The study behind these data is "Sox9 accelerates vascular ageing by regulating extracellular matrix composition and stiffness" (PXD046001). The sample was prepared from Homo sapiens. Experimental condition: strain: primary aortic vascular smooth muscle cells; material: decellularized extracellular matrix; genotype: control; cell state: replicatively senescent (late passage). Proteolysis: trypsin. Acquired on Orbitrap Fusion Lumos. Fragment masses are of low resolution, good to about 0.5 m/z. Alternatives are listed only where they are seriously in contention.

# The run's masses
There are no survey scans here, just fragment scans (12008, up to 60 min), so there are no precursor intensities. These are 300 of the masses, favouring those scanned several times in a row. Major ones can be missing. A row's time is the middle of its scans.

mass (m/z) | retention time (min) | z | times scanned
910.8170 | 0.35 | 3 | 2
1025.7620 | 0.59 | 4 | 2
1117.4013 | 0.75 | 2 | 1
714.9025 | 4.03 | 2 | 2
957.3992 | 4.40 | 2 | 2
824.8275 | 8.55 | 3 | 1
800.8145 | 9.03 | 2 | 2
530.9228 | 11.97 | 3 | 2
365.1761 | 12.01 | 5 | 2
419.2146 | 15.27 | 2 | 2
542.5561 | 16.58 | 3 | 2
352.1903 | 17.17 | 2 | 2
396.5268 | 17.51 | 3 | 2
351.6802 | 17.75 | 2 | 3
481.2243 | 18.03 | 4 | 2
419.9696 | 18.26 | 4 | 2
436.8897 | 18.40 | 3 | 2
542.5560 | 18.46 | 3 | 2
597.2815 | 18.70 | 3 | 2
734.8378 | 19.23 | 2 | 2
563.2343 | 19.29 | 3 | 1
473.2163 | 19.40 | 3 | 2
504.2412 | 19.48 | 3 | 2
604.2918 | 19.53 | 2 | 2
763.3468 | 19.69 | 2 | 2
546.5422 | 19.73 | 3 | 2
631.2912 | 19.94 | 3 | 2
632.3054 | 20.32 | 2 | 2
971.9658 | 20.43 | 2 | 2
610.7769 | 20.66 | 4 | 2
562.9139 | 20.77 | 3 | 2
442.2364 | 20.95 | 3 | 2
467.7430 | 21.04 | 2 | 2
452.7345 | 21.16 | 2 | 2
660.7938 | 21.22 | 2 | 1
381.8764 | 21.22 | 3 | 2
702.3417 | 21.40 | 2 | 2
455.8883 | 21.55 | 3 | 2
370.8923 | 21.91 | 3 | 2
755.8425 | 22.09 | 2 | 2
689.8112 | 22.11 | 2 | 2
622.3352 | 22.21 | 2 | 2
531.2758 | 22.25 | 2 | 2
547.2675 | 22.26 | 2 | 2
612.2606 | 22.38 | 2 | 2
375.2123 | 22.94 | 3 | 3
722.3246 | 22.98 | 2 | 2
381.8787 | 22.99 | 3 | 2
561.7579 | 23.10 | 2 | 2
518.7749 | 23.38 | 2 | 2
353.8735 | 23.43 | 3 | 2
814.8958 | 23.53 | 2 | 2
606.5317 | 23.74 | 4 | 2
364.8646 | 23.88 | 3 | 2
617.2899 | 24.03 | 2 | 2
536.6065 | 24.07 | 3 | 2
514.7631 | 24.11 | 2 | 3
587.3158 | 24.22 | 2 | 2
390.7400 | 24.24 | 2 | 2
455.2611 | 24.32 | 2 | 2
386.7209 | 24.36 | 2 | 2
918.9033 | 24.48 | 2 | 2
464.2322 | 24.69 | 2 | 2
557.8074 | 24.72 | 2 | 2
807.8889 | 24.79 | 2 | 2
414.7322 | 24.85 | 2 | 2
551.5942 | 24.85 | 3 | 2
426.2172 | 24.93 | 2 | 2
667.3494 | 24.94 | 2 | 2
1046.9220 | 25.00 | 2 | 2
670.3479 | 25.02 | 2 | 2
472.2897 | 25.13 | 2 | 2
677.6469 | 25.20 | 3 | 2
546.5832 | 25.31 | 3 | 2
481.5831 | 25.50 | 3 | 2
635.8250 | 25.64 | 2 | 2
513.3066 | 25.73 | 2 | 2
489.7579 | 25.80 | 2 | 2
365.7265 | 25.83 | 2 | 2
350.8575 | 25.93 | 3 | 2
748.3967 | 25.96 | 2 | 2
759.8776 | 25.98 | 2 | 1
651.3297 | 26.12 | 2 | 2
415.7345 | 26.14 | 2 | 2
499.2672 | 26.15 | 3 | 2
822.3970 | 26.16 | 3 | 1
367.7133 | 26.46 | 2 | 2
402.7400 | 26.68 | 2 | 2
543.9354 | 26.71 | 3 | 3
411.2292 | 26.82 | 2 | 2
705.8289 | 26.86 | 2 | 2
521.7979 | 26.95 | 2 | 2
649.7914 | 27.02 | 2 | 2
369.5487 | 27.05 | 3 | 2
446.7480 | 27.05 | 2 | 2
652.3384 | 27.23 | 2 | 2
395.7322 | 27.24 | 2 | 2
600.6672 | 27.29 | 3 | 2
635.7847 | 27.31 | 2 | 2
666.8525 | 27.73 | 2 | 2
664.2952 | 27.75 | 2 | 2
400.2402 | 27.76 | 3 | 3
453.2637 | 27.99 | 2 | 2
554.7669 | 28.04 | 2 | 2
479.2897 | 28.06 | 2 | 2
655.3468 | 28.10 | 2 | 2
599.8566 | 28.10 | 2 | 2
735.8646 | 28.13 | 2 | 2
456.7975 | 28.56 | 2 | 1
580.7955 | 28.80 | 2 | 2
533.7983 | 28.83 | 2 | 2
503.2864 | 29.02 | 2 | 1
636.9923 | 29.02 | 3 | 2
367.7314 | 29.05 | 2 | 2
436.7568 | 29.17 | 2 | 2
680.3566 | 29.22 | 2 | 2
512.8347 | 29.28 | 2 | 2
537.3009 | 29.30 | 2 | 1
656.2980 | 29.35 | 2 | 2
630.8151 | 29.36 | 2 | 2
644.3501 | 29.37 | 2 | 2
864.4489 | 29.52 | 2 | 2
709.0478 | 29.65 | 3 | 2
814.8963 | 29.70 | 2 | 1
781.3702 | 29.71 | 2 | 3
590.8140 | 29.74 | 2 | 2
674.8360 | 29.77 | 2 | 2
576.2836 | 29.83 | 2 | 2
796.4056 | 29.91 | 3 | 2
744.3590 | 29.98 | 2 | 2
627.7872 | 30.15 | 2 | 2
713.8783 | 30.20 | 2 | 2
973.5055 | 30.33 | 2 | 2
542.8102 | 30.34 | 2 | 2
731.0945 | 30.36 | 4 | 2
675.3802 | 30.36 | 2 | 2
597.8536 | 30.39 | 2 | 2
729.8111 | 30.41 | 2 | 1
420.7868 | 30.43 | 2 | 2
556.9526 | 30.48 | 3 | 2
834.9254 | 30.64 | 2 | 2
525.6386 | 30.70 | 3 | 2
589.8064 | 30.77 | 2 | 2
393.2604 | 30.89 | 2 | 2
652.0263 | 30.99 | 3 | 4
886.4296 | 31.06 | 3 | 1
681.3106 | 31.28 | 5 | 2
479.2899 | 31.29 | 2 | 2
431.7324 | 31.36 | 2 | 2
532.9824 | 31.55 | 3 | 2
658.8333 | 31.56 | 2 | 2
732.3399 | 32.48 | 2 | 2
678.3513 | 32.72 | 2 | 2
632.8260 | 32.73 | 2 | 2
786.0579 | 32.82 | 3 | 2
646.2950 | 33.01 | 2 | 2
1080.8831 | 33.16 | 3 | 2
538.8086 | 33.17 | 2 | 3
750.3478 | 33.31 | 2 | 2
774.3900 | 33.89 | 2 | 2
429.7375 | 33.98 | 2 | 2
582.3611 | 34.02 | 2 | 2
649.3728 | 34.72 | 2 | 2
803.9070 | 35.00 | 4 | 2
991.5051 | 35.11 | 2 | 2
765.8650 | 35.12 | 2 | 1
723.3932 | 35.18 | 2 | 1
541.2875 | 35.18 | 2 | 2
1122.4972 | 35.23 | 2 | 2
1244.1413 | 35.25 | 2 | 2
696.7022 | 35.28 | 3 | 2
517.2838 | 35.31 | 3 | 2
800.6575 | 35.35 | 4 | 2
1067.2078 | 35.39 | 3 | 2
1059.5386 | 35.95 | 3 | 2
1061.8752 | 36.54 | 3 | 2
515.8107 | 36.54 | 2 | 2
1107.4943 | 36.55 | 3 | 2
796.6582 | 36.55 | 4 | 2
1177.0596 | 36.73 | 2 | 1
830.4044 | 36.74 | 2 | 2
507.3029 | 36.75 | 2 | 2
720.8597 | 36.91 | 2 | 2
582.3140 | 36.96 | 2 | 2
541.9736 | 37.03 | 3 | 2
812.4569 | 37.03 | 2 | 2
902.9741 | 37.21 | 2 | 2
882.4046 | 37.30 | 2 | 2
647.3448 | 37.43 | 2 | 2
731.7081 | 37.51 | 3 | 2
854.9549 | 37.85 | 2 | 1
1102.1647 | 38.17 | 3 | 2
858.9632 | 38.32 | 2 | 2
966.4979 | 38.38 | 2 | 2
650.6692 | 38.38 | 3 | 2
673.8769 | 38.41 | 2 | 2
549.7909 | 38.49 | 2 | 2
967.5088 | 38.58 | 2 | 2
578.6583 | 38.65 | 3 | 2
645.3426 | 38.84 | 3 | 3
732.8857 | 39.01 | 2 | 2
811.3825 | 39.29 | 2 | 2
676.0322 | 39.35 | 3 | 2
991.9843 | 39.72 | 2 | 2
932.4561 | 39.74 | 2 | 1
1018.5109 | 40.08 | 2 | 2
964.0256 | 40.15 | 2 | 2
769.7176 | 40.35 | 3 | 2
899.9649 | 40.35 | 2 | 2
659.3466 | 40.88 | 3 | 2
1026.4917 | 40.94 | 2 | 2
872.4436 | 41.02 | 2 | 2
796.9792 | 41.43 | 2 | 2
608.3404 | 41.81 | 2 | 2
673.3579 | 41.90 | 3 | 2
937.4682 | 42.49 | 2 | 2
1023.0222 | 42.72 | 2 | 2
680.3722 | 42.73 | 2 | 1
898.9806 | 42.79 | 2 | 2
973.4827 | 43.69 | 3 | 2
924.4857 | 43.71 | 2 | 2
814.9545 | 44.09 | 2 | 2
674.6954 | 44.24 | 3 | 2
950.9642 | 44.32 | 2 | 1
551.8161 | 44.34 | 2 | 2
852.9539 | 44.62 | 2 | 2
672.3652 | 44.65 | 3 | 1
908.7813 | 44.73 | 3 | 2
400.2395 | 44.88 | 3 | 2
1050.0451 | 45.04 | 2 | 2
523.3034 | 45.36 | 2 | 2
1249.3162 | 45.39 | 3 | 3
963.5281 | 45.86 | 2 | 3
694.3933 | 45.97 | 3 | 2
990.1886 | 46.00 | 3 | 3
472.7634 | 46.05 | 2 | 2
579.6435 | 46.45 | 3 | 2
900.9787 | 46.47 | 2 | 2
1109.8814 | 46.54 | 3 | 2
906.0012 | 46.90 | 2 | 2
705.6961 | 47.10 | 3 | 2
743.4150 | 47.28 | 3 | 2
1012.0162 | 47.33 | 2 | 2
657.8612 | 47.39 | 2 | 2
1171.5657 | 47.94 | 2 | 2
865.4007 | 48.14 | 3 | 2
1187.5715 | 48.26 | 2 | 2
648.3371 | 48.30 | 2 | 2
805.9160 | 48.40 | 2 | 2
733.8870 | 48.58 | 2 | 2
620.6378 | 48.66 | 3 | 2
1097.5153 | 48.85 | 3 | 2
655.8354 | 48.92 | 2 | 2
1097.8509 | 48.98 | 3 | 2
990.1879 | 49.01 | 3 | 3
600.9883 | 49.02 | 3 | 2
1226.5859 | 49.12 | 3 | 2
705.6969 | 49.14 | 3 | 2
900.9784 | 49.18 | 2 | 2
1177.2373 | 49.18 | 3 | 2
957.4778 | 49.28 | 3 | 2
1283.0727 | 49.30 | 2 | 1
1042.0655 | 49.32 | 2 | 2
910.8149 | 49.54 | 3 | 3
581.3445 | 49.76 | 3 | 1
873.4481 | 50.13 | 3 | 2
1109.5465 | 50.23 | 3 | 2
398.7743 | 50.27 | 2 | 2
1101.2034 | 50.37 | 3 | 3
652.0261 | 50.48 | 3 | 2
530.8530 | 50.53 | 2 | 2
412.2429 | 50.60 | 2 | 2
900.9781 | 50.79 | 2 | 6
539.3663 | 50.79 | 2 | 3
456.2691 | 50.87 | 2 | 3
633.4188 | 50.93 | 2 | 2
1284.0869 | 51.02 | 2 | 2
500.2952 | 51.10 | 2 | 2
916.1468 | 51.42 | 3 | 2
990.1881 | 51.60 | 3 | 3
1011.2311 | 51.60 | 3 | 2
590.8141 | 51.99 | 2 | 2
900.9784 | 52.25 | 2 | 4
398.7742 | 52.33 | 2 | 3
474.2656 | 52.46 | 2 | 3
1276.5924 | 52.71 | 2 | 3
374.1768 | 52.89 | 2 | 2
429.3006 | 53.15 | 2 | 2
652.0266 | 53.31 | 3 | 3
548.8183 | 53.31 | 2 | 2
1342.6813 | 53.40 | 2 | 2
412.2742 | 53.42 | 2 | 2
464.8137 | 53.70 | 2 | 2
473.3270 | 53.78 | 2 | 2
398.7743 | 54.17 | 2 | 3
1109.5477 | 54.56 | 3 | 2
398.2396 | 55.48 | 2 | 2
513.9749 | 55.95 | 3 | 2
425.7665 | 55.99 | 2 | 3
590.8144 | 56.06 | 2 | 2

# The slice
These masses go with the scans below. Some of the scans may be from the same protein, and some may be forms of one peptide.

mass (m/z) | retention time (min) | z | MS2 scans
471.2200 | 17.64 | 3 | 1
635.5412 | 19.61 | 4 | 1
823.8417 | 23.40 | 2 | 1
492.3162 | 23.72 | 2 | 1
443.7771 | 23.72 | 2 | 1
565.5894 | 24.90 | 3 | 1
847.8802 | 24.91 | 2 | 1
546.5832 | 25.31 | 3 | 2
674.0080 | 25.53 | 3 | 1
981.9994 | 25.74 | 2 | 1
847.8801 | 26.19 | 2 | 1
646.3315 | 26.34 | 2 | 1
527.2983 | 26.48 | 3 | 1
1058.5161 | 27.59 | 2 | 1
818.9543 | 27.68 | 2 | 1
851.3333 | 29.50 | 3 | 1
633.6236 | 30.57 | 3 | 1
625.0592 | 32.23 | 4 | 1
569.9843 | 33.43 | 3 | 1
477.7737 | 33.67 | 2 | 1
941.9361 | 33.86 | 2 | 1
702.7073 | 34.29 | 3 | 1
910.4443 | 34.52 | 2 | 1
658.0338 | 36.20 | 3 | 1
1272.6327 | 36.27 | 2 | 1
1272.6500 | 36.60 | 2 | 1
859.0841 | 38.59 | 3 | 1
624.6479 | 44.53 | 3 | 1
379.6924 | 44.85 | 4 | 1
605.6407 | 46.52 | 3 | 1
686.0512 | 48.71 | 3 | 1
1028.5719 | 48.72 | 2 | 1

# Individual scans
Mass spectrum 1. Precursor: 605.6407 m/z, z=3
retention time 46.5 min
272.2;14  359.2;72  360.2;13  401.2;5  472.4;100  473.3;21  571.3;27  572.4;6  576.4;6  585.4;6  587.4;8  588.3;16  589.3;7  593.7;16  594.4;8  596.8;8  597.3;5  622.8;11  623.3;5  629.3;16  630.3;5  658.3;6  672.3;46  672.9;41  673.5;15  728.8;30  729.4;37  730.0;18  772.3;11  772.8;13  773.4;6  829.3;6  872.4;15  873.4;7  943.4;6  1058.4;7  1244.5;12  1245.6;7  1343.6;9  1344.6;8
Best hit: ASLEDLGWADWVLSPR
Confidence: very high, 99%
Protein: Growth/differentiation factor 15 (GDF15, Q99988)
Peak labels:
- 272.2: y2+ or b3+
- 359.2: y3+
- 360.2: y3+ 13C
- 401.2: b4+
- 571.3: y5+
- 572.4: y5+ 13C
- 593.7: y10++
- 622.8: b11++
- 629.3: b6+
- 630.3: b6+ 13C
- 658.3: a7+
- 672.3: b12++
- 728.8: b13++
- 772.3: y13++ or b14++
- 829.3: y14++
- 872.4: y7+ or b8+
- 1058.4: b10+
- 1244.5: b11+
- 1245.6: b11+ 13C
- 1343.6: b12+
- 1344.6: b12+ 13C

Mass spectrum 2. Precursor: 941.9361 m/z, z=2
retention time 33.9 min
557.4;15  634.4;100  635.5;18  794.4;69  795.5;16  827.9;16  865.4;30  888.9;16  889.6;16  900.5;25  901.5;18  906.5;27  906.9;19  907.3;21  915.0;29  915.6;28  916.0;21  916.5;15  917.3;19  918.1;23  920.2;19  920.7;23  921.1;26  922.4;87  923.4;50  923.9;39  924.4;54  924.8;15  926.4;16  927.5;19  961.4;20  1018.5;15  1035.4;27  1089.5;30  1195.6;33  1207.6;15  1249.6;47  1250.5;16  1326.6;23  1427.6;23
Best hit: EVQVTMC[Carbamidomethyl]IGAC[Carbamidomethyl]PSQFR
Confidence: very high, 99%
Protein: Growth/differentiation factor 15 (GDF15, Q99988)
Peak labels:
- 557.4: b5+
- 634.4: y5+
- 635.5: y5+ 13C
- 794.4: y6+
- 795.5: y6+ 13C
- 827.9: y14++
- 865.4: y7+
- 922.4: y8+
- 923.4: y8+ 13C
- 961.4: b8+
- 1018.5: b9+
- 1035.4: y9+
- 1089.5: b10+
- 1195.6: y10+
- 1249.6: b11+
- 1250.5: b11+ 13C
- 1326.6: y11+
- 1427.6: y12+

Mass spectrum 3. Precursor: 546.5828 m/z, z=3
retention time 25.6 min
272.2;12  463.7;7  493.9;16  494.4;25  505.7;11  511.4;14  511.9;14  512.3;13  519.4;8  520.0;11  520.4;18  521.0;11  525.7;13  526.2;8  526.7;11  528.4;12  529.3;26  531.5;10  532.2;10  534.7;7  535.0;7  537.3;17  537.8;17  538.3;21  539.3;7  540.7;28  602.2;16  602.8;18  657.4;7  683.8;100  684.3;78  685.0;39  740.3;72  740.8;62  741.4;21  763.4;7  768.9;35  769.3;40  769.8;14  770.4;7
Best hit: TGLYNYYDDEKEK
Confidence: very high, 99%
Protein: Serpin H1 (SERPINH1, P50454)
Peak labels:
- 272.2: b3+
- 463.7: y7++
- 532.2: b5-NH3+
- 540.7: precursor-H2O+++
- 602.2: y9++
- 683.8: y10++
- 740.3: y11++
- 763.4: y6+
- 769.3: y12++

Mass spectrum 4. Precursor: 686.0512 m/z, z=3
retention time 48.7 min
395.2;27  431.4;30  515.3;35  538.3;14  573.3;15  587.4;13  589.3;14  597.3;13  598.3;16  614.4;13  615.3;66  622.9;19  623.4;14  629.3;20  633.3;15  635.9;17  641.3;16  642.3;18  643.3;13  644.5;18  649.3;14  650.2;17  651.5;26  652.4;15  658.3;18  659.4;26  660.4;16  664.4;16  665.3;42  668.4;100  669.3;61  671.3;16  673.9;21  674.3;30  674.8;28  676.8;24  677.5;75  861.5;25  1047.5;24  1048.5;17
Best hit: VLTEEVFIYTPLLSYLR
Confidence: high, 90%
Protein: Leucine-rich repeat-containing protein 17 (LRRC17, Q8N6Y2)
Peak labels:
- 431.4: y7++
- 538.3: y4+
- 598.3: b10++
- 651.5: y5+
- 671.3: b6+
- 861.5: y7+

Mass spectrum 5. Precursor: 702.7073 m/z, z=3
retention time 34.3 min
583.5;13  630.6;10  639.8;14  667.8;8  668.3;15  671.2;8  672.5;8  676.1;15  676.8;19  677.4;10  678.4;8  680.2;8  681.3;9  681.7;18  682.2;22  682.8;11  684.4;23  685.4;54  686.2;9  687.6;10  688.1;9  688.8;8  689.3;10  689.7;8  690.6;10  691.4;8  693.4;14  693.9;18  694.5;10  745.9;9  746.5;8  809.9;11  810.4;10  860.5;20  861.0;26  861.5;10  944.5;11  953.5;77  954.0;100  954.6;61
Best hit: SLGETQLVLYGD[Carbamidomethyl]VEELKR
Confidence: very low, 15%
Lower-ranked matches: SLGETQLVLYGDVE[Carbamidomethyl]ELKR (very low, 10%); SLGETQLVLYGDVEE[Carbamidomethyl]LKR (very low, 10%); SLGETQLVLYGDVEELK[Carbamidomethyl]R (very low, 10%)
Localization is not certain.
Protein: Cytoskeleton-associated protein 4 (CKAP4, Q07065), if the peptide is right
Peak labels for the first candidate:
- 583.5: y9++
- 639.8: y10++
- 680.2: y11-H2O++
- 689.3: y11++
- 745.9: y12++
- 809.9: y13++
- 860.5: y14++
- 954.0: y16++

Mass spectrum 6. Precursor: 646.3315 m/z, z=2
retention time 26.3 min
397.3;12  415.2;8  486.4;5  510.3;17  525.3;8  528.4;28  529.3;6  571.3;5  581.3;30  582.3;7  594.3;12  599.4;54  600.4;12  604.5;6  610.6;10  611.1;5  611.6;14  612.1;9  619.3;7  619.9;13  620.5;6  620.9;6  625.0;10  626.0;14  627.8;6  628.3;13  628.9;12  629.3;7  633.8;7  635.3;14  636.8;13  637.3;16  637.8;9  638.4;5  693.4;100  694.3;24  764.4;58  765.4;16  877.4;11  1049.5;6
Best hit: LETLAAQEAAM[Oxidation]K
Confidence: moderate, 75%
Lower-ranked matches: LETALAQEAAM[Oxidation]K (very low, 15%)
The order of two neighbouring residues is in doubt.
Protein: Androglobin (ADGB, Q8N7X0), if the peptide is right
Peak labels for the first candidate:
- 510.3: b5-H2O+
- 525.3: y10++
- 528.4: b5+
- 529.3: b5+ 13C
- 571.3: a6+
- 581.3: b6-H2O+
- 582.3: b6-H2O+ 13C
- 599.4: b6+
- 600.4: b6+ 13C
- 637.3: precursor-H2O++
- 693.4: y6+
- 694.3: y6+ 13C
- 764.4: y7+
- 765.4: y7+ 13C
- 1049.5: y10+

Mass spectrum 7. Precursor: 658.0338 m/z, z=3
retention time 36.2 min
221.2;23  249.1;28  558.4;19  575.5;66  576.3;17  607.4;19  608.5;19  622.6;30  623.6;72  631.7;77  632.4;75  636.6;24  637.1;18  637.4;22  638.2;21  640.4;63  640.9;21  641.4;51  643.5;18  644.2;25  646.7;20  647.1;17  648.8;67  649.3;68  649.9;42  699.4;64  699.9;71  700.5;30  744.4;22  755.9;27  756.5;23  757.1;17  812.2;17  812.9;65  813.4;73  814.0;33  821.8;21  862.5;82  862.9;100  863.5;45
Best hit: TFVNITPAEVGVLVGKD[Carbamidomethyl]R
Confidence: very low, 20%
Lower-ranked matches: TFVNITPAEVGVLVGK[Carbamidomethyl]DR (very low, 10%)
Localization is not certain.
Protein: Profilin-1 (PFN1, P07737), if the peptide is right
Peak labels for the first candidate:
- 221.2: a2+
- 249.1: b2+
- 558.4: b5-NH3+
- 575.5: b5+
- 576.3: b5+ 13C
- 631.7: y5+
- 649.3: y12++
- 699.4: y13++
- 744.4: y6+
- 755.9: y14++
- 813.4: y15++
- 862.9: y16++

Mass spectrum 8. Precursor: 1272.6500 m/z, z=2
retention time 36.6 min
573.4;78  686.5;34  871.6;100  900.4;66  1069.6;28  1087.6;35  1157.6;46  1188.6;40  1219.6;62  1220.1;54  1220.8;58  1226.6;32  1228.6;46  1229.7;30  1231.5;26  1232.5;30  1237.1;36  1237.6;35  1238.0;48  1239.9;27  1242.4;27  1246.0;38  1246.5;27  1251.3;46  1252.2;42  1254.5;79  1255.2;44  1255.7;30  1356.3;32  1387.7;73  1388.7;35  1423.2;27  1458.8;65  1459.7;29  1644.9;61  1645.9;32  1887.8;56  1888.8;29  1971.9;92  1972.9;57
Best hit: [Carbamidomethyl]-SALQSINEWAAQTTDGKLPEVTK
Confidence: very low, 35%
Protein: Serpin H1 (SERPINH1, P50454), if the peptide is right
Peak labels:
- 573.4: y5+
- 686.5: y6+
- 871.6: y8+
- 900.4: b8+
- 1069.6: b9-NH3+ or y10-H2O+
- 1087.6: y10+
- 1157.6: b10+
- 1188.6: y11+
- 1228.6: b11+
- 1229.7: b11+ 13C
- 1387.7: y13+
- 1388.7: y13+ 13C
- 1458.8: y14+
- 1459.7: y14+ 13C
- 1644.9: y15+
- 1645.9: y15+ 13C
- 1887.8: y17+
- 1888.8: y17+ 13C
- 1971.9: b18+
- 1972.9: b18+ 13C

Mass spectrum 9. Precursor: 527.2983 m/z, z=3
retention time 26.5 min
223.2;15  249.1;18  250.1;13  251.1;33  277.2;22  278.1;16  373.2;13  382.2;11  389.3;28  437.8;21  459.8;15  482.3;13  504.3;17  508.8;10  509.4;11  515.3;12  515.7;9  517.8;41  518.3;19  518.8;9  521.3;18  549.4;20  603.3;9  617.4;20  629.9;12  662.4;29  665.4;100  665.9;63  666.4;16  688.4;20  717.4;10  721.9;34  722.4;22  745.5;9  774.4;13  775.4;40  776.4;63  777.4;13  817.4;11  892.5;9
Best hit: HLAGLGLTEAIDKNK
Confidence: very high, 99%
Protein: Serpin H1 (SERPINH1, P50454)
Peak labels:
- 223.2: a2+
- 251.1: b2+
- 373.2: b8-H2O++
- 382.2: b8++
- 389.3: y3+
- 437.8: b9-H2O++
- 459.8: y8++
- 482.3: b10++
- 504.3: y4+
- 549.4: b6+
- 617.4: y5+
- 629.9: y12++
- 662.4: b7+
- 665.4: y13++
- 688.4: y6+
- 717.4: b14++
- 721.9: y14++
- 745.5: b8-H2O+
- 817.4: y7+
- 892.5: b9+

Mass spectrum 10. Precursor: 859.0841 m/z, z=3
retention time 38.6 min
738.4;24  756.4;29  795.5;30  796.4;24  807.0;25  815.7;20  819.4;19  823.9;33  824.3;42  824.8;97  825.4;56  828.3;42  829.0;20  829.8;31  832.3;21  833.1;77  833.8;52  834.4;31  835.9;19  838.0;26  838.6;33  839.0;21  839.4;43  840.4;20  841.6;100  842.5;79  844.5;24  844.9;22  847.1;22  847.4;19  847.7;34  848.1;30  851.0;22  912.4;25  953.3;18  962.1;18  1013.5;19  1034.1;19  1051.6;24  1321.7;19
Best hit: [Carbamidomethyl]-IKWGDAGAEYVVESTGVFTTMEK
Confidence: very low, 25%
Lower-ranked matches: IKWGDAGAEYVVE[Carbamidomethyl]STGVFTTMEK (very low, 5%)
Localization is not certain.
Protein: Glyceraldehyde-3-phosphate dehydrogenase (GAPDH, P04406), if the peptide is right
Peak labels for the first candidate:
- 738.4: b13++ or y6-H2O+
- 756.4: y6+
- 832.3: b15++
- 912.4: y8+
- 1013.5: y9+

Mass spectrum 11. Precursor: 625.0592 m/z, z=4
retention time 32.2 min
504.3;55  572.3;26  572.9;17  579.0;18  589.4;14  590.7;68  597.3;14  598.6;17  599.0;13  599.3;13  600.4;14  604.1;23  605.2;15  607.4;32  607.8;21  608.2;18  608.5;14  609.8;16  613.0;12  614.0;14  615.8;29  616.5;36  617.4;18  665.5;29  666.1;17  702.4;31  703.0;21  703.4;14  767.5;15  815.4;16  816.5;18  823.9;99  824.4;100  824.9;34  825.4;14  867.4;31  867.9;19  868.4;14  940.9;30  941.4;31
Best hit: [Carbamidomethyl]-VSGQGLHEGHTFEPAEFIIDTR
Confidence: very low, 15%
Lower-ranked matches: VSGQGLH[Carbamidomethyl]EGHTFEPAEFIIDTR (very low, 5%); VSGQGLHEGH[Carbamidomethyl]TFEPAEFIIDTR (very low, 5%)
Localization is not certain.
Protein: Filamin-A (FLNA, P21333), if the peptide is right
Peak labels for the first candidate:
- 504.3: y4+
- 767.5: b14++
- 867.4: b16++
- 941.4: b17++

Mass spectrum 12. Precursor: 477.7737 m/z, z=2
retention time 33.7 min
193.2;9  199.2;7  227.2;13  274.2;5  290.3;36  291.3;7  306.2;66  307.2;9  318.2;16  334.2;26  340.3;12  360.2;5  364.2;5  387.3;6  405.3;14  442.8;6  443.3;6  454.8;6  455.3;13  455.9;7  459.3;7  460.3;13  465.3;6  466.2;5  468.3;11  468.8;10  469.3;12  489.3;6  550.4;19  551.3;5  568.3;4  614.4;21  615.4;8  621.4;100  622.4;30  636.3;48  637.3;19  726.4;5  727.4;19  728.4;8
Best hit: [Carbamidomethyl]-YIAYLVR
Confidence: low, 60%
Protein: Collagen alpha-3(VI) chain (COL6A3, P12111), if the peptide is right
Peak labels:
- 193.2: a1+
- 274.2: y2+
- 306.2: a2+
- 334.2: b2+
- 405.3: b3+
- 468.8: precursor-H2O++
- 550.4: y4+
- 551.3: y4+ 13C
- 568.3: b4+
- 621.4: y5+
- 622.4: y5+ 13C

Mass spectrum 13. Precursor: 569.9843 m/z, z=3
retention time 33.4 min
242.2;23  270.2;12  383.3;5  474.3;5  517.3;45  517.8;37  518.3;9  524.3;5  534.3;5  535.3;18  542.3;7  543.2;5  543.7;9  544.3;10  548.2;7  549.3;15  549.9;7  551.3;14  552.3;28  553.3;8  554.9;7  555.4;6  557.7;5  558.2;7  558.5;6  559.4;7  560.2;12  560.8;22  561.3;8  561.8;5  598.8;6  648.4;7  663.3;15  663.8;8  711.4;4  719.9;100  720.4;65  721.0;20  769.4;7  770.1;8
Best hit: LRQHAYEHSLGKLR
Confidence: high, 90%
Protein: Perilipin-3 (PLIN3, O60664)
Peak labels:
- 242.2: a2+
- 270.2: b2+
- 517.3: b4-H2O+
- 535.3: b4+
- 552.3: y9++
- 719.9: y12++
- 769.4: b6+

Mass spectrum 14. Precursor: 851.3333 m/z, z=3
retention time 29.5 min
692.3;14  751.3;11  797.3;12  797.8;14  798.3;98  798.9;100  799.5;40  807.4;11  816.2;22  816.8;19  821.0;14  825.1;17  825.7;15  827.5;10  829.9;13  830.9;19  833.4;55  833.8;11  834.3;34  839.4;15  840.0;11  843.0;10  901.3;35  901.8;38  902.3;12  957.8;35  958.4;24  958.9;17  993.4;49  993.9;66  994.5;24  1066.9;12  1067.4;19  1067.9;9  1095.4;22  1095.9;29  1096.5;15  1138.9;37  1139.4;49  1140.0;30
Best hit: no confident match

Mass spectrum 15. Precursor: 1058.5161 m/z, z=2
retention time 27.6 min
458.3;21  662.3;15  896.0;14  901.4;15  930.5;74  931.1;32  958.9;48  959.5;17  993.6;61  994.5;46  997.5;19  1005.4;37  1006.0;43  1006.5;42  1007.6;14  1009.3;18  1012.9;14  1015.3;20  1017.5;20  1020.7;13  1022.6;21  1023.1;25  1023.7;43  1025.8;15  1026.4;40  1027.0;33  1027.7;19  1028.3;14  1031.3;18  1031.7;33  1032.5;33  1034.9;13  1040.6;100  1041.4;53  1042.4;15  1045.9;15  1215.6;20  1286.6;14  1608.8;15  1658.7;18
Best hit: GAAGPPGPPGAAGTPGLQGM[Oxidation]PGER
Confidence: high, 90%
Protein: Collagen alpha-1(III) chain (COL3A1, P02461)
Peak labels:
- 458.3: y4+
- 662.3: y6+
- 901.4: b12+
- 930.5: y20++
- 958.9: y21++
- 1215.6: y12+
- 1286.6: y13+
- 1608.8: y17+
- 1658.7: b20+

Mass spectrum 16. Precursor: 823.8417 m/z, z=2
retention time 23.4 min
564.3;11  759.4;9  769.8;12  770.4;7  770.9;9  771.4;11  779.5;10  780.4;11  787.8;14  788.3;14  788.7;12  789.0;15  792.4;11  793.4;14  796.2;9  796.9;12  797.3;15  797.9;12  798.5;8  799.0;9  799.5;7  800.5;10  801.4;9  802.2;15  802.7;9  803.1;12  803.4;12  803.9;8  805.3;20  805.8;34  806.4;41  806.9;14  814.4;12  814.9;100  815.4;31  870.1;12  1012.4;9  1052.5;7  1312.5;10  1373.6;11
Best hit: C[Carbamidomethyl]IC[Carbamidomethyl]NSGYEVD[Carbamidomethyl]STGK
Confidence: very low, 35%
Protein: Fibrillin-1 (FBN1, P35555), if the peptide is right
Peak labels:
- 564.3: y5+
- 792.4: y7+
- 814.9: precursor-H2O++
- 1012.4: y9+
- 1373.6: y12+

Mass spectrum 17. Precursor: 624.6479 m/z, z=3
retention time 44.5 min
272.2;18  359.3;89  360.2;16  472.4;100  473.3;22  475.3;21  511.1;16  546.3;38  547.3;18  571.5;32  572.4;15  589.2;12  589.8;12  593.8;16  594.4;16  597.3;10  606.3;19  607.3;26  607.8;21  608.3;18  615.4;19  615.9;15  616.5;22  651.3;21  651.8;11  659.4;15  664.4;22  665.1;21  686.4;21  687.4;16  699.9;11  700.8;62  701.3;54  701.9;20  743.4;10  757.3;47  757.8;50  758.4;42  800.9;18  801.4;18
Best hit: [Carbamidomethyl]-ASLEDLGWADWVLSPR
Confidence: very low, 20%
Lower-ranked matches: ASLED[Carbamidomethyl]LGWADWVLSPR (very low, 10%); ASLE[Carbamidomethyl]DLGWADWVLSPR (very low, 5%)
Localization is not certain.
Protein: Growth/differentiation factor 15 (GDF15, Q99988), if the peptide is right
Peak labels for the first candidate:
- 272.2: y2+
- 359.3: y3+
- 360.2: y3+ 13C
- 472.4: y4+
- 473.3: y4+ 13C
- 571.5: y5+
- 572.4: y5+ 13C
- 593.8: y10++
- 651.3: b11++
- 686.4: b6+
- 700.8: b12++
- 743.4: b7+
- 757.8: b13++
- 800.9: b14++

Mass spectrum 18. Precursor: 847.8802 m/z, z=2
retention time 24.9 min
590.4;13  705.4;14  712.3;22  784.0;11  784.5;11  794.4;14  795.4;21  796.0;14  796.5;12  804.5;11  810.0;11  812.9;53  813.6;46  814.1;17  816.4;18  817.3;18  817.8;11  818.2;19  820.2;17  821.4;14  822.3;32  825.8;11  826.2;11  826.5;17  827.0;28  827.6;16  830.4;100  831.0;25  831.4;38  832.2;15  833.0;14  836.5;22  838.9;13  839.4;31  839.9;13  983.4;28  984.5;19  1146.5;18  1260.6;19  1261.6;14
Best hit: TGLYNYYDDE[Carbamidomethyl]KEK
Confidence: very low, 25%
Lower-ranked matches: TGLYNYYDDEKE[Carbamidomethyl]K (very low, 20%); TGLYNYYDDEK[Carbamidomethyl]EK (very low, 20%)
Localization is not certain.
Protein: Serpin H1 (SERPINH1, P50454), if the peptide is right
Peak labels for the first candidate:
- 590.4: y4+
- 705.4: y5+
- 712.3: b6+
- 820.2: y6+
- 838.9: precursor-H2O++
- 983.4: y7+
- 984.5: y7+ 13C
- 1146.5: y8+
- 1260.6: y9+
- 1261.6: y9+ 13C

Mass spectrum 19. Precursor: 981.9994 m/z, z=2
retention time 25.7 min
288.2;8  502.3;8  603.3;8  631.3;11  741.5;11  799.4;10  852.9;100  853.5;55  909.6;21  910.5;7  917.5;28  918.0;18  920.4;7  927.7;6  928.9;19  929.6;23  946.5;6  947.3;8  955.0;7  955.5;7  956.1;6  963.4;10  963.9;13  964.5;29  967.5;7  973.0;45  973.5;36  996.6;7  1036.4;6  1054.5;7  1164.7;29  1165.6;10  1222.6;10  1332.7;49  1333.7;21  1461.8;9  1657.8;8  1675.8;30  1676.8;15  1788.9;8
Best hit: EESREPAPASPAPAGVEIR
Confidence: very high, 99%
Protein: Isoform LCRMP-4 of Dihydropyrimidinase-related protein 3 (DPYSL3, Q14195-2)
Peak labels:
- 288.2: y2+
- 502.3: b4+
- 603.3: a5+
- 631.3: b5+
- 741.5: y7+
- 799.4: b7+
- 852.9: y17++
- 909.6: y9+
- 910.5: y9+ 13C
- 917.5: y18++
- 967.5: b9+
- 973.0: precursor-H2O++
- 996.6: y10+
- 1036.4: b10-H2O+
- 1054.5: b10+
- 1164.7: y12+
- 1165.6: y12+ 13C
- 1222.6: b12+
- 1332.7: y14+
- 1333.7: y14+ 13C
- 1461.8: y15+
- 1657.8: b17-H2O+
- 1675.8: b17+
- 1676.8: b17+ 13C
- 1788.9: b18+

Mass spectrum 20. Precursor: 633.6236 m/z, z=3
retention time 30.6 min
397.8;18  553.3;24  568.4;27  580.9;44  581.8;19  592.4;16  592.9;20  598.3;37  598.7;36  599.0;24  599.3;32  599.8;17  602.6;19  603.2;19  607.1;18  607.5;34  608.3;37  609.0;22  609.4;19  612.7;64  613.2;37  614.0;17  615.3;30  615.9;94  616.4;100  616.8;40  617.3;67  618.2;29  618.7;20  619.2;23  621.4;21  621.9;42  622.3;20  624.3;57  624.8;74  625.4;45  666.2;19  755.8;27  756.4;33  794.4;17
Best hit: EVQVTM[Oxidation]C[Carbamidomethyl]IGAC[Carbamidomethyl]PSQFR
Confidence: low, 60%
Protein: Growth/differentiation factor 15 (GDF15, Q99988), if the peptide is right
Peak labels:
- 397.8: y6++
- 553.3: b10++
- 598.3: y10++
- 794.4: y6+

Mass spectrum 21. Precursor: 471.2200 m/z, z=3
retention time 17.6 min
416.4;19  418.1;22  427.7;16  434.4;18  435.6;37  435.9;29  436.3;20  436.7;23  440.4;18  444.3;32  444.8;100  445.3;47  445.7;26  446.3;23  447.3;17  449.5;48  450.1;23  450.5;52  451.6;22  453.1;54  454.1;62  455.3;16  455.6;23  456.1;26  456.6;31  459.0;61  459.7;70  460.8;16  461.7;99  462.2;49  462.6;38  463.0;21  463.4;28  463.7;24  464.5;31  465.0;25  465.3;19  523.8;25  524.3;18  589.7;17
Best hit: FQGSGAATETAESR
Confidence: low, 60%
Protein: Histone-lysine N-methyltransferase SETD1A (SETD1A, O15047), if the peptide is right
Peak labels:
- 462.2: y4+

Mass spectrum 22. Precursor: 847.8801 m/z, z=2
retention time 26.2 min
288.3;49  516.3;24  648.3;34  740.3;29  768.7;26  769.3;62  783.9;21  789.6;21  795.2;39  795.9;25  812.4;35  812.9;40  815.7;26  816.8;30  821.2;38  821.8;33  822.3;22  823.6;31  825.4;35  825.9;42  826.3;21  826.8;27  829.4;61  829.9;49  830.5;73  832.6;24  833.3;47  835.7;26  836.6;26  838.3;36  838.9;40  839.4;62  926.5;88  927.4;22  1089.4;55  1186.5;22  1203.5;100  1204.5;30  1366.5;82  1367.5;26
Best hit: [Carbamidomethyl]-TGLYNYYDDEKEK
Confidence: moderate, 65%
Protein: Serpin H1 (SERPINH1, P50454), if the peptide is right
Peak labels:
- 516.3: y4-NH3+
- 648.3: y5+
- 740.3: y11++
- 768.7: y12++
- 769.3: b6+
- 838.9: precursor-H2O++
- 926.5: y7+
- 927.4: y7+ 13C
- 1089.4: y8+
- 1186.5: y9-NH3+
- 1203.5: y9+
- 1204.5: y9+ 13C
- 1366.5: y10+
- 1367.5: y10+ 13C

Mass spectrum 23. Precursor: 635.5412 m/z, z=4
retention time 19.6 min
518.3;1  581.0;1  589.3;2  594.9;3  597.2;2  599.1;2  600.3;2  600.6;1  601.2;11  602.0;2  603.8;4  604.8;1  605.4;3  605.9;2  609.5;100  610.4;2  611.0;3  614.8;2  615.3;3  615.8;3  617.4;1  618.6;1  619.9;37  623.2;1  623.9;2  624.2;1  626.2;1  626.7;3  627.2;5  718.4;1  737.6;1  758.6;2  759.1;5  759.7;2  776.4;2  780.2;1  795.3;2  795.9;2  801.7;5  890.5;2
Best hit: HQGVMVGM[Oxidation]GQKDCYVGDEAQSKR
Confidence: very low, 20%
Lower-ranked matches: HQGVM[Oxidation]VGMGQKDCYVGDEAQSKR (very low, 20%)
Localization is not certain.
Protein: Beta-actin-like protein 2 (ACTBL2, Q562R1), if the peptide is right
Peak labels for the first candidate: none made

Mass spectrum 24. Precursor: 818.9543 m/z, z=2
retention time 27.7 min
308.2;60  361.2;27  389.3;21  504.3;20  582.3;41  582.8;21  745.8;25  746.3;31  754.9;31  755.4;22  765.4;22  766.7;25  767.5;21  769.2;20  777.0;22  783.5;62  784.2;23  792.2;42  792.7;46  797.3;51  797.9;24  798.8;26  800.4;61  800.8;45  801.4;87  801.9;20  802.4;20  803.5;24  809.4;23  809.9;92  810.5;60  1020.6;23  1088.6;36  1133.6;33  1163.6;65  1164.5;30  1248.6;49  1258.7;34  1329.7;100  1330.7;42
Against scan 9, the neutral mass is about 57.02 Da heavier. Shared peaks include that scan's y3+ and y4+. Shifted by that mass, divided by the ion's charge: that scan's b2+ to 308.2, b14++ to 745.8.
Best hit: H[Carbamidomethyl]LAGLGLTEAIDKNK
Confidence: low, 55%
Lower-ranked matches: [Carbamidomethyl]-HLAGLGLTEAIDKNK (very low, 15%)
Localization is not certain.
Protein: Serpin H1 (SERPINH1, P50454), if the peptide is right
Peak labels for the first candidate:
- 308.2: b2+
- 361.2: b3-H2O+
- 389.3: y3+
- 504.3: y4+
- 745.8: b14++
- 809.9: precursor-H2O++
- 1020.6: b10+
- 1088.6: y10+
- 1133.6: b11+
- 1248.6: b12+
- 1258.7: y12+
- 1329.7: y13+
- 1330.7: y13+ 13C

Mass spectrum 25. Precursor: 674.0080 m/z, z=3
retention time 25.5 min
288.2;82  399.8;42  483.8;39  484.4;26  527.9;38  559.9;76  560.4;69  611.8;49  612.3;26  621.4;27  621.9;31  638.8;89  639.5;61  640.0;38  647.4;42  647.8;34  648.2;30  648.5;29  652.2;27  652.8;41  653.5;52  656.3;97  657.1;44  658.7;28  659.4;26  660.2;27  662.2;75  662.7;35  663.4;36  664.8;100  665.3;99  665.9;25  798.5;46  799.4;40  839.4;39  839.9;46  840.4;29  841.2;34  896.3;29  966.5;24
Best hit: EESREPAPASPAPAGVE[Carbamidomethyl]IR
Confidence: very low, 35%
Protein: Isoform LCRMP-4 of Dihydropyrimidinase-related protein 3 (DPYSL3, Q14195-2), if the peptide is right
Peak labels:
- 288.2: y2+
- 483.8: y9++
- 611.8: b12++ or y12++
- 660.2: b13++
- 798.5: y7+
- 896.3: b8+
- 966.5: y9+

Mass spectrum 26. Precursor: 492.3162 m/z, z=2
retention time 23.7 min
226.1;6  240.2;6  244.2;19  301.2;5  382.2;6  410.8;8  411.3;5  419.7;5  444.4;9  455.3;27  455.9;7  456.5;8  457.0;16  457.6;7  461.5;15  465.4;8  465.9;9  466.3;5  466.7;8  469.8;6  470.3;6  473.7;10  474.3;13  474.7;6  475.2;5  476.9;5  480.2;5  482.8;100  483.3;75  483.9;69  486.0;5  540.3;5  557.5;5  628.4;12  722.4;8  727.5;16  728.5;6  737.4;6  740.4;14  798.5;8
Best hit: [Carbamidomethyl]-KAVAISLPK
Confidence: low, 55%
Lower-ranked matches: K[Carbamidomethyl]AVAISLPK (very low, 35%)
Localization is not certain.
Protein: Serpin H1 (SERPINH1, P50454)
Peak labels for the first candidate:
- 226.1: y2-H2O+
- 240.2: b2-NH3+
- 244.2: y2+
- 444.4: y4+
- 482.8: precursor-H2O++
- 557.5: y5+
- 628.4: y6+
- 722.4: b7-H2O+
- 727.5: y7+
- 728.5: y7+ 13C
- 740.4: b7+
- 798.5: y8+

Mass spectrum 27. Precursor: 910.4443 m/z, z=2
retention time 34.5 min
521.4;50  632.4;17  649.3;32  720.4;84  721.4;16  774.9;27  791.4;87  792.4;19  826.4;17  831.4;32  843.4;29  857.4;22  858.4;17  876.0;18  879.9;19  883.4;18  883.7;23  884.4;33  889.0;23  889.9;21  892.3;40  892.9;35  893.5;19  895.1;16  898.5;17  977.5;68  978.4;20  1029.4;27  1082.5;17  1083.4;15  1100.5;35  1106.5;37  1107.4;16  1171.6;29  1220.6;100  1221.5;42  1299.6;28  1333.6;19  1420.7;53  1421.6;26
Best hit: SALQSINEWAAQTTDGK
Confidence: very high, 99%
Protein: Serpin H1 (SERPINH1, P50454)
Peak labels:
- 521.4: y5+
- 632.4: y6-NH3+
- 649.3: y6+
- 720.4: y7+
- 721.4: y7+ 13C
- 774.9: y14++
- 791.4: y8+
- 792.4: y8+ 13C
- 826.4: b8-NH3+
- 831.4: y15++
- 843.4: b8+
- 977.5: y9+
- 978.4: y9+ 13C
- 1029.4: b9+
- 1082.5: b10-H2O+
- 1100.5: b10+
- 1106.5: y10+
- 1107.4: y10+ 13C
- 1171.6: b11+
- 1220.6: y11+
- 1221.5: y11+ 13C
- 1299.6: b12+
- 1333.6: y12+
- 1420.7: y13+
- 1421.6: y13+ 13C

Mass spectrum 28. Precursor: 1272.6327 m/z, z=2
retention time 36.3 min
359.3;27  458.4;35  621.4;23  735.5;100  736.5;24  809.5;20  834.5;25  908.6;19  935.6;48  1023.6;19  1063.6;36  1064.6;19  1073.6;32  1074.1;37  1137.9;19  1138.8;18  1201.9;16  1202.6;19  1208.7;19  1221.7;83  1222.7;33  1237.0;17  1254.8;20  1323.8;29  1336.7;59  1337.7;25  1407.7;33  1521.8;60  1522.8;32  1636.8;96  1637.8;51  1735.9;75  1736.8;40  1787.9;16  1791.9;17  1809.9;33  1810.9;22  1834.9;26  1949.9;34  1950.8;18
Best hit: GLVEPVDVVDNADGTQTVNYVPSR
Confidence: very high, 99%
Protein: Filamin-A (FLNA, P21333)
Peak labels:
- 359.3: y3+
- 458.4: y4+
- 621.4: y5+
- 735.5: y6+
- 736.5: y6+ 13C
- 809.5: b8+
- 834.5: y7+
- 908.6: b9+
- 935.6: y8+
- 1023.6: b10+
- 1063.6: y9+
- 1064.6: y9+ 13C
- 1073.6: y20++
- 1208.7: b12+
- 1221.7: y11+
- 1222.7: y11+ 13C
- 1323.8: b13+
- 1336.7: y12+
- 1337.7: y12+ 13C
- 1407.7: y13+
- 1521.8: y14+
- 1522.8: y14+ 13C
- 1636.8: y15+
- 1637.8: y15+ 13C
- 1735.9: y16+
- 1736.8: y16+ 13C
- 1791.9: b18-H2O+
- 1809.9: b18+
- 1810.9: b18+ 13C
- 1834.9: y17+
- 1949.9: y18+
- 1950.8: y18+ 13C

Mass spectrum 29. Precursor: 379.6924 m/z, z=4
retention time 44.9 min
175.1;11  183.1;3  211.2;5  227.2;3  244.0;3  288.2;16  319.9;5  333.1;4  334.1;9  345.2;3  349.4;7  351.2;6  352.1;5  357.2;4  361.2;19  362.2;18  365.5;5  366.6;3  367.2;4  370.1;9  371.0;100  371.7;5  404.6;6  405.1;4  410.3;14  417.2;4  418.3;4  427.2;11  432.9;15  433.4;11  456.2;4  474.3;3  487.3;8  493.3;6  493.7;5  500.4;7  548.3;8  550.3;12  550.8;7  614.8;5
Best hit: SPELDAMAALNDIR
Confidence: moderate, 80%
Protein: N-chimaerin (CHN1, P15882), if the peptide is right
Peak labels:
- 175.1: y1+
- 288.2: y2+
- 427.2: b4+
- 548.3: b11-H2O++

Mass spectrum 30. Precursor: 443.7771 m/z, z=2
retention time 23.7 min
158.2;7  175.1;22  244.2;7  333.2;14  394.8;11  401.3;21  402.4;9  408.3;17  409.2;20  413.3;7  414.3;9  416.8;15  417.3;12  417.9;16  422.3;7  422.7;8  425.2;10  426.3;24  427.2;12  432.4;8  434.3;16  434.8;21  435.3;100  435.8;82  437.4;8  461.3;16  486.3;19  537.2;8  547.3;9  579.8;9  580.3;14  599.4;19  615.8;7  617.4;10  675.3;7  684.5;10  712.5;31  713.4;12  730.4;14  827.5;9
Best hit: RLSELLR
Confidence: moderate, 80%
Peak labels:
- 158.2: y1-NH3+
- 175.1: y1+
- 401.3: y3+
- 434.8: precursor-H2O++
- 486.3: b4+
- 599.4: b5+
- 617.4: y5+
- 684.5: a6+
- 712.5: b6+
- 730.4: y6+

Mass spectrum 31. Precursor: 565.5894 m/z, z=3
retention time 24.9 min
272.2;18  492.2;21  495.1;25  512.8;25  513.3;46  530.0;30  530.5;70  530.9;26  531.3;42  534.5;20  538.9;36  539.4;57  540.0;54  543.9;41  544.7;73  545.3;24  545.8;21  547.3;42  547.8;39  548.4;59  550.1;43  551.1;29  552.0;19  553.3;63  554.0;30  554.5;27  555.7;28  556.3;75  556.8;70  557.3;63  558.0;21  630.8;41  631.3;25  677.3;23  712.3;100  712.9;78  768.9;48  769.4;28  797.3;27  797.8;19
Best hit: unidentified

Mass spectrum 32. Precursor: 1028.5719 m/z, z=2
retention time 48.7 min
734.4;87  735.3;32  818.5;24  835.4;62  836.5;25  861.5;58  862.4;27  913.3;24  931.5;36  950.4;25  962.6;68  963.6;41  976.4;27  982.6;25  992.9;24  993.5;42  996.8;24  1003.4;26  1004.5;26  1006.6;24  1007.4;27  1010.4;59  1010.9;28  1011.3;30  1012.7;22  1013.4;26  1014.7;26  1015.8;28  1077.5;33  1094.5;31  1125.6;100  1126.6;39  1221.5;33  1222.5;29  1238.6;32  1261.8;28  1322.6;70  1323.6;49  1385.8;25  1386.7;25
Best hit: VLTEEVFIYTPLLSYLR
Confidence: high, 90%
Protein: Leucine-rich repeat-containing protein 17 (LRRC17, Q8N6Y2)
Peak labels:
- 818.5: b7+
- 861.5: y7+
- 862.4: y7+ 13C
- 931.5: b8+
- 962.6: y8+
- 963.6: y8+ 13C
- 1094.5: b9+
- 1125.6: y9+
- 1126.6: y9+ 13C
- 1238.6: y10+
- 1385.8: y11+
- 1386.7: y11+ 13C

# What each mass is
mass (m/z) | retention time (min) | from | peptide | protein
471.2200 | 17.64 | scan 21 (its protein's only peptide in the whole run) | FQGSGAATETAESR (uncertain) | SETD1A, if the peptide is right (rests on one peptide)
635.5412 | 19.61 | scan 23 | HQGVMVGM[Oxidation]GQKDCYVGDEAQSKR (only a guess) | ACTBL2, if the peptide is right
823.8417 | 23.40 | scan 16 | C[Carbamidomethyl]IC[Carbamidomethyl]NSGYEVD[Carbamidomethyl]STGK (only a guess) | FBN1, if the peptide is right
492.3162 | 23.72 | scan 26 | [Carbamidomethyl]-KAVAISLPK (site uncertain) | SERPINH1
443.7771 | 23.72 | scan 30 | RLSELLR (uncertain) | -
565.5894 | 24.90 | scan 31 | unassigned | -
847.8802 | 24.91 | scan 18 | TGLYNYYDDE[Carbamidomethyl]KEK (only a guess) | SERPINH1, if the peptide is right
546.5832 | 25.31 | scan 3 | TGLYNYYDDEKEK | SERPINH1
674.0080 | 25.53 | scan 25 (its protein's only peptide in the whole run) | EESREPAPASPAPAGVE[Carbamidomethyl]IR (only a guess) | DPYSL3, if the peptide is right (rests on one peptide)
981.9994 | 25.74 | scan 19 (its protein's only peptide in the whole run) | EESREPAPASPAPAGVEIR | DPYSL3 (rests on one peptide)
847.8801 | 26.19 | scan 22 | [Carbamidomethyl]-TGLYNYYDDEKEK (uncertain) | SERPINH1, if the peptide is right
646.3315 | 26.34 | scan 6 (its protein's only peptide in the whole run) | LETLAAQEAAM[Oxidation]K (uncertain) | ADGB, if the peptide is right (rests on one peptide)
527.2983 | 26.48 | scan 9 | HLAGLGLTEAIDKNK | SERPINH1
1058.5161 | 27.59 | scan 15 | GAAGPPGPPGAAGTPGLQGM[Oxidation]PGER | COL3A1
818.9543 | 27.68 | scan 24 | H[Carbamidomethyl]LAGLGLTEAIDKNK (uncertain) | SERPINH1, if the peptide is right
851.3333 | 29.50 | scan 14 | unassigned | -
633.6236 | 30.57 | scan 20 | EVQVTM[Oxidation]C[Carbamidomethyl]IGAC[Carbamidomethyl]PSQFR (uncertain) | GDF15, if the peptide is right
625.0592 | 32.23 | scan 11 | [Carbamidomethyl]-VSGQGLHEGHTFEPAEFIIDTR (only a guess) | FLNA, if the peptide is right
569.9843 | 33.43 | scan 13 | LRQHAYEHSLGKLR | PLIN3
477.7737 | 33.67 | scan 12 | [Carbamidomethyl]-YIAYLVR (uncertain) | COL6A3, if the peptide is right
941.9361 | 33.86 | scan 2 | EVQVTMC[Carbamidomethyl]IGAC[Carbamidomethyl]PSQFR | GDF15
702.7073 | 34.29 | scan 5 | SLGETQLVLYGD[Carbamidomethyl]VEELKR (only a guess) | CKAP4, if the peptide is right
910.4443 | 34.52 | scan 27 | SALQSINEWAAQTTDGK | SERPINH1
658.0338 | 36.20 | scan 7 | TFVNITPAEVGVLVGKD[Carbamidomethyl]R (only a guess) | PFN1, if the peptide is right
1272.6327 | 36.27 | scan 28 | GLVEPVDVVDNADGTQTVNYVPSR | FLNA
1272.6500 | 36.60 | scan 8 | [Carbamidomethyl]-SALQSINEWAAQTTDGKLPEVTK (only a guess) | SERPINH1, if the peptide is right
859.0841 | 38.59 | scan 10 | [Carbamidomethyl]-IKWGDAGAEYVVESTGVFTTMEK (only a guess) | GAPDH, if the peptide is right
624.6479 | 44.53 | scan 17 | [Carbamidomethyl]-ASLEDLGWADWVLSPR (only a guess) | GDF15, if the peptide is right
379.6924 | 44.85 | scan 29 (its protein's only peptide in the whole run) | SPELDAMAALNDIR (uncertain) | CHN1, if the peptide is right (rests on one peptide)
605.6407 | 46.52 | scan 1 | ASLEDLGWADWVLSPR | GDF15
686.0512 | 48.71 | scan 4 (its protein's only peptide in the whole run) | VLTEEVFIYTPLLSYLR | LRRC17 (rests on one peptide)
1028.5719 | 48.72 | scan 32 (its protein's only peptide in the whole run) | VLTEEVFIYTPLLSYLR | LRRC17 (rests on one peptide)

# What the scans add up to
- Scans 1 and 2: 2 peptides of Growth/differentiation factor 15 (GDF15, Q99988). These scans cover residues 218-249 of its 308 residues. Scans 17 and 20 may belong here too.
- Scans 3, 9, 26 and 27: 4 peptides of Serpin H1 (SERPINH1, P50454). These scans cover residues 168-184, 240-252, 300-308 and 320-334 of its 418 residues. Scans 8, 18, 22 and 24 may belong here too.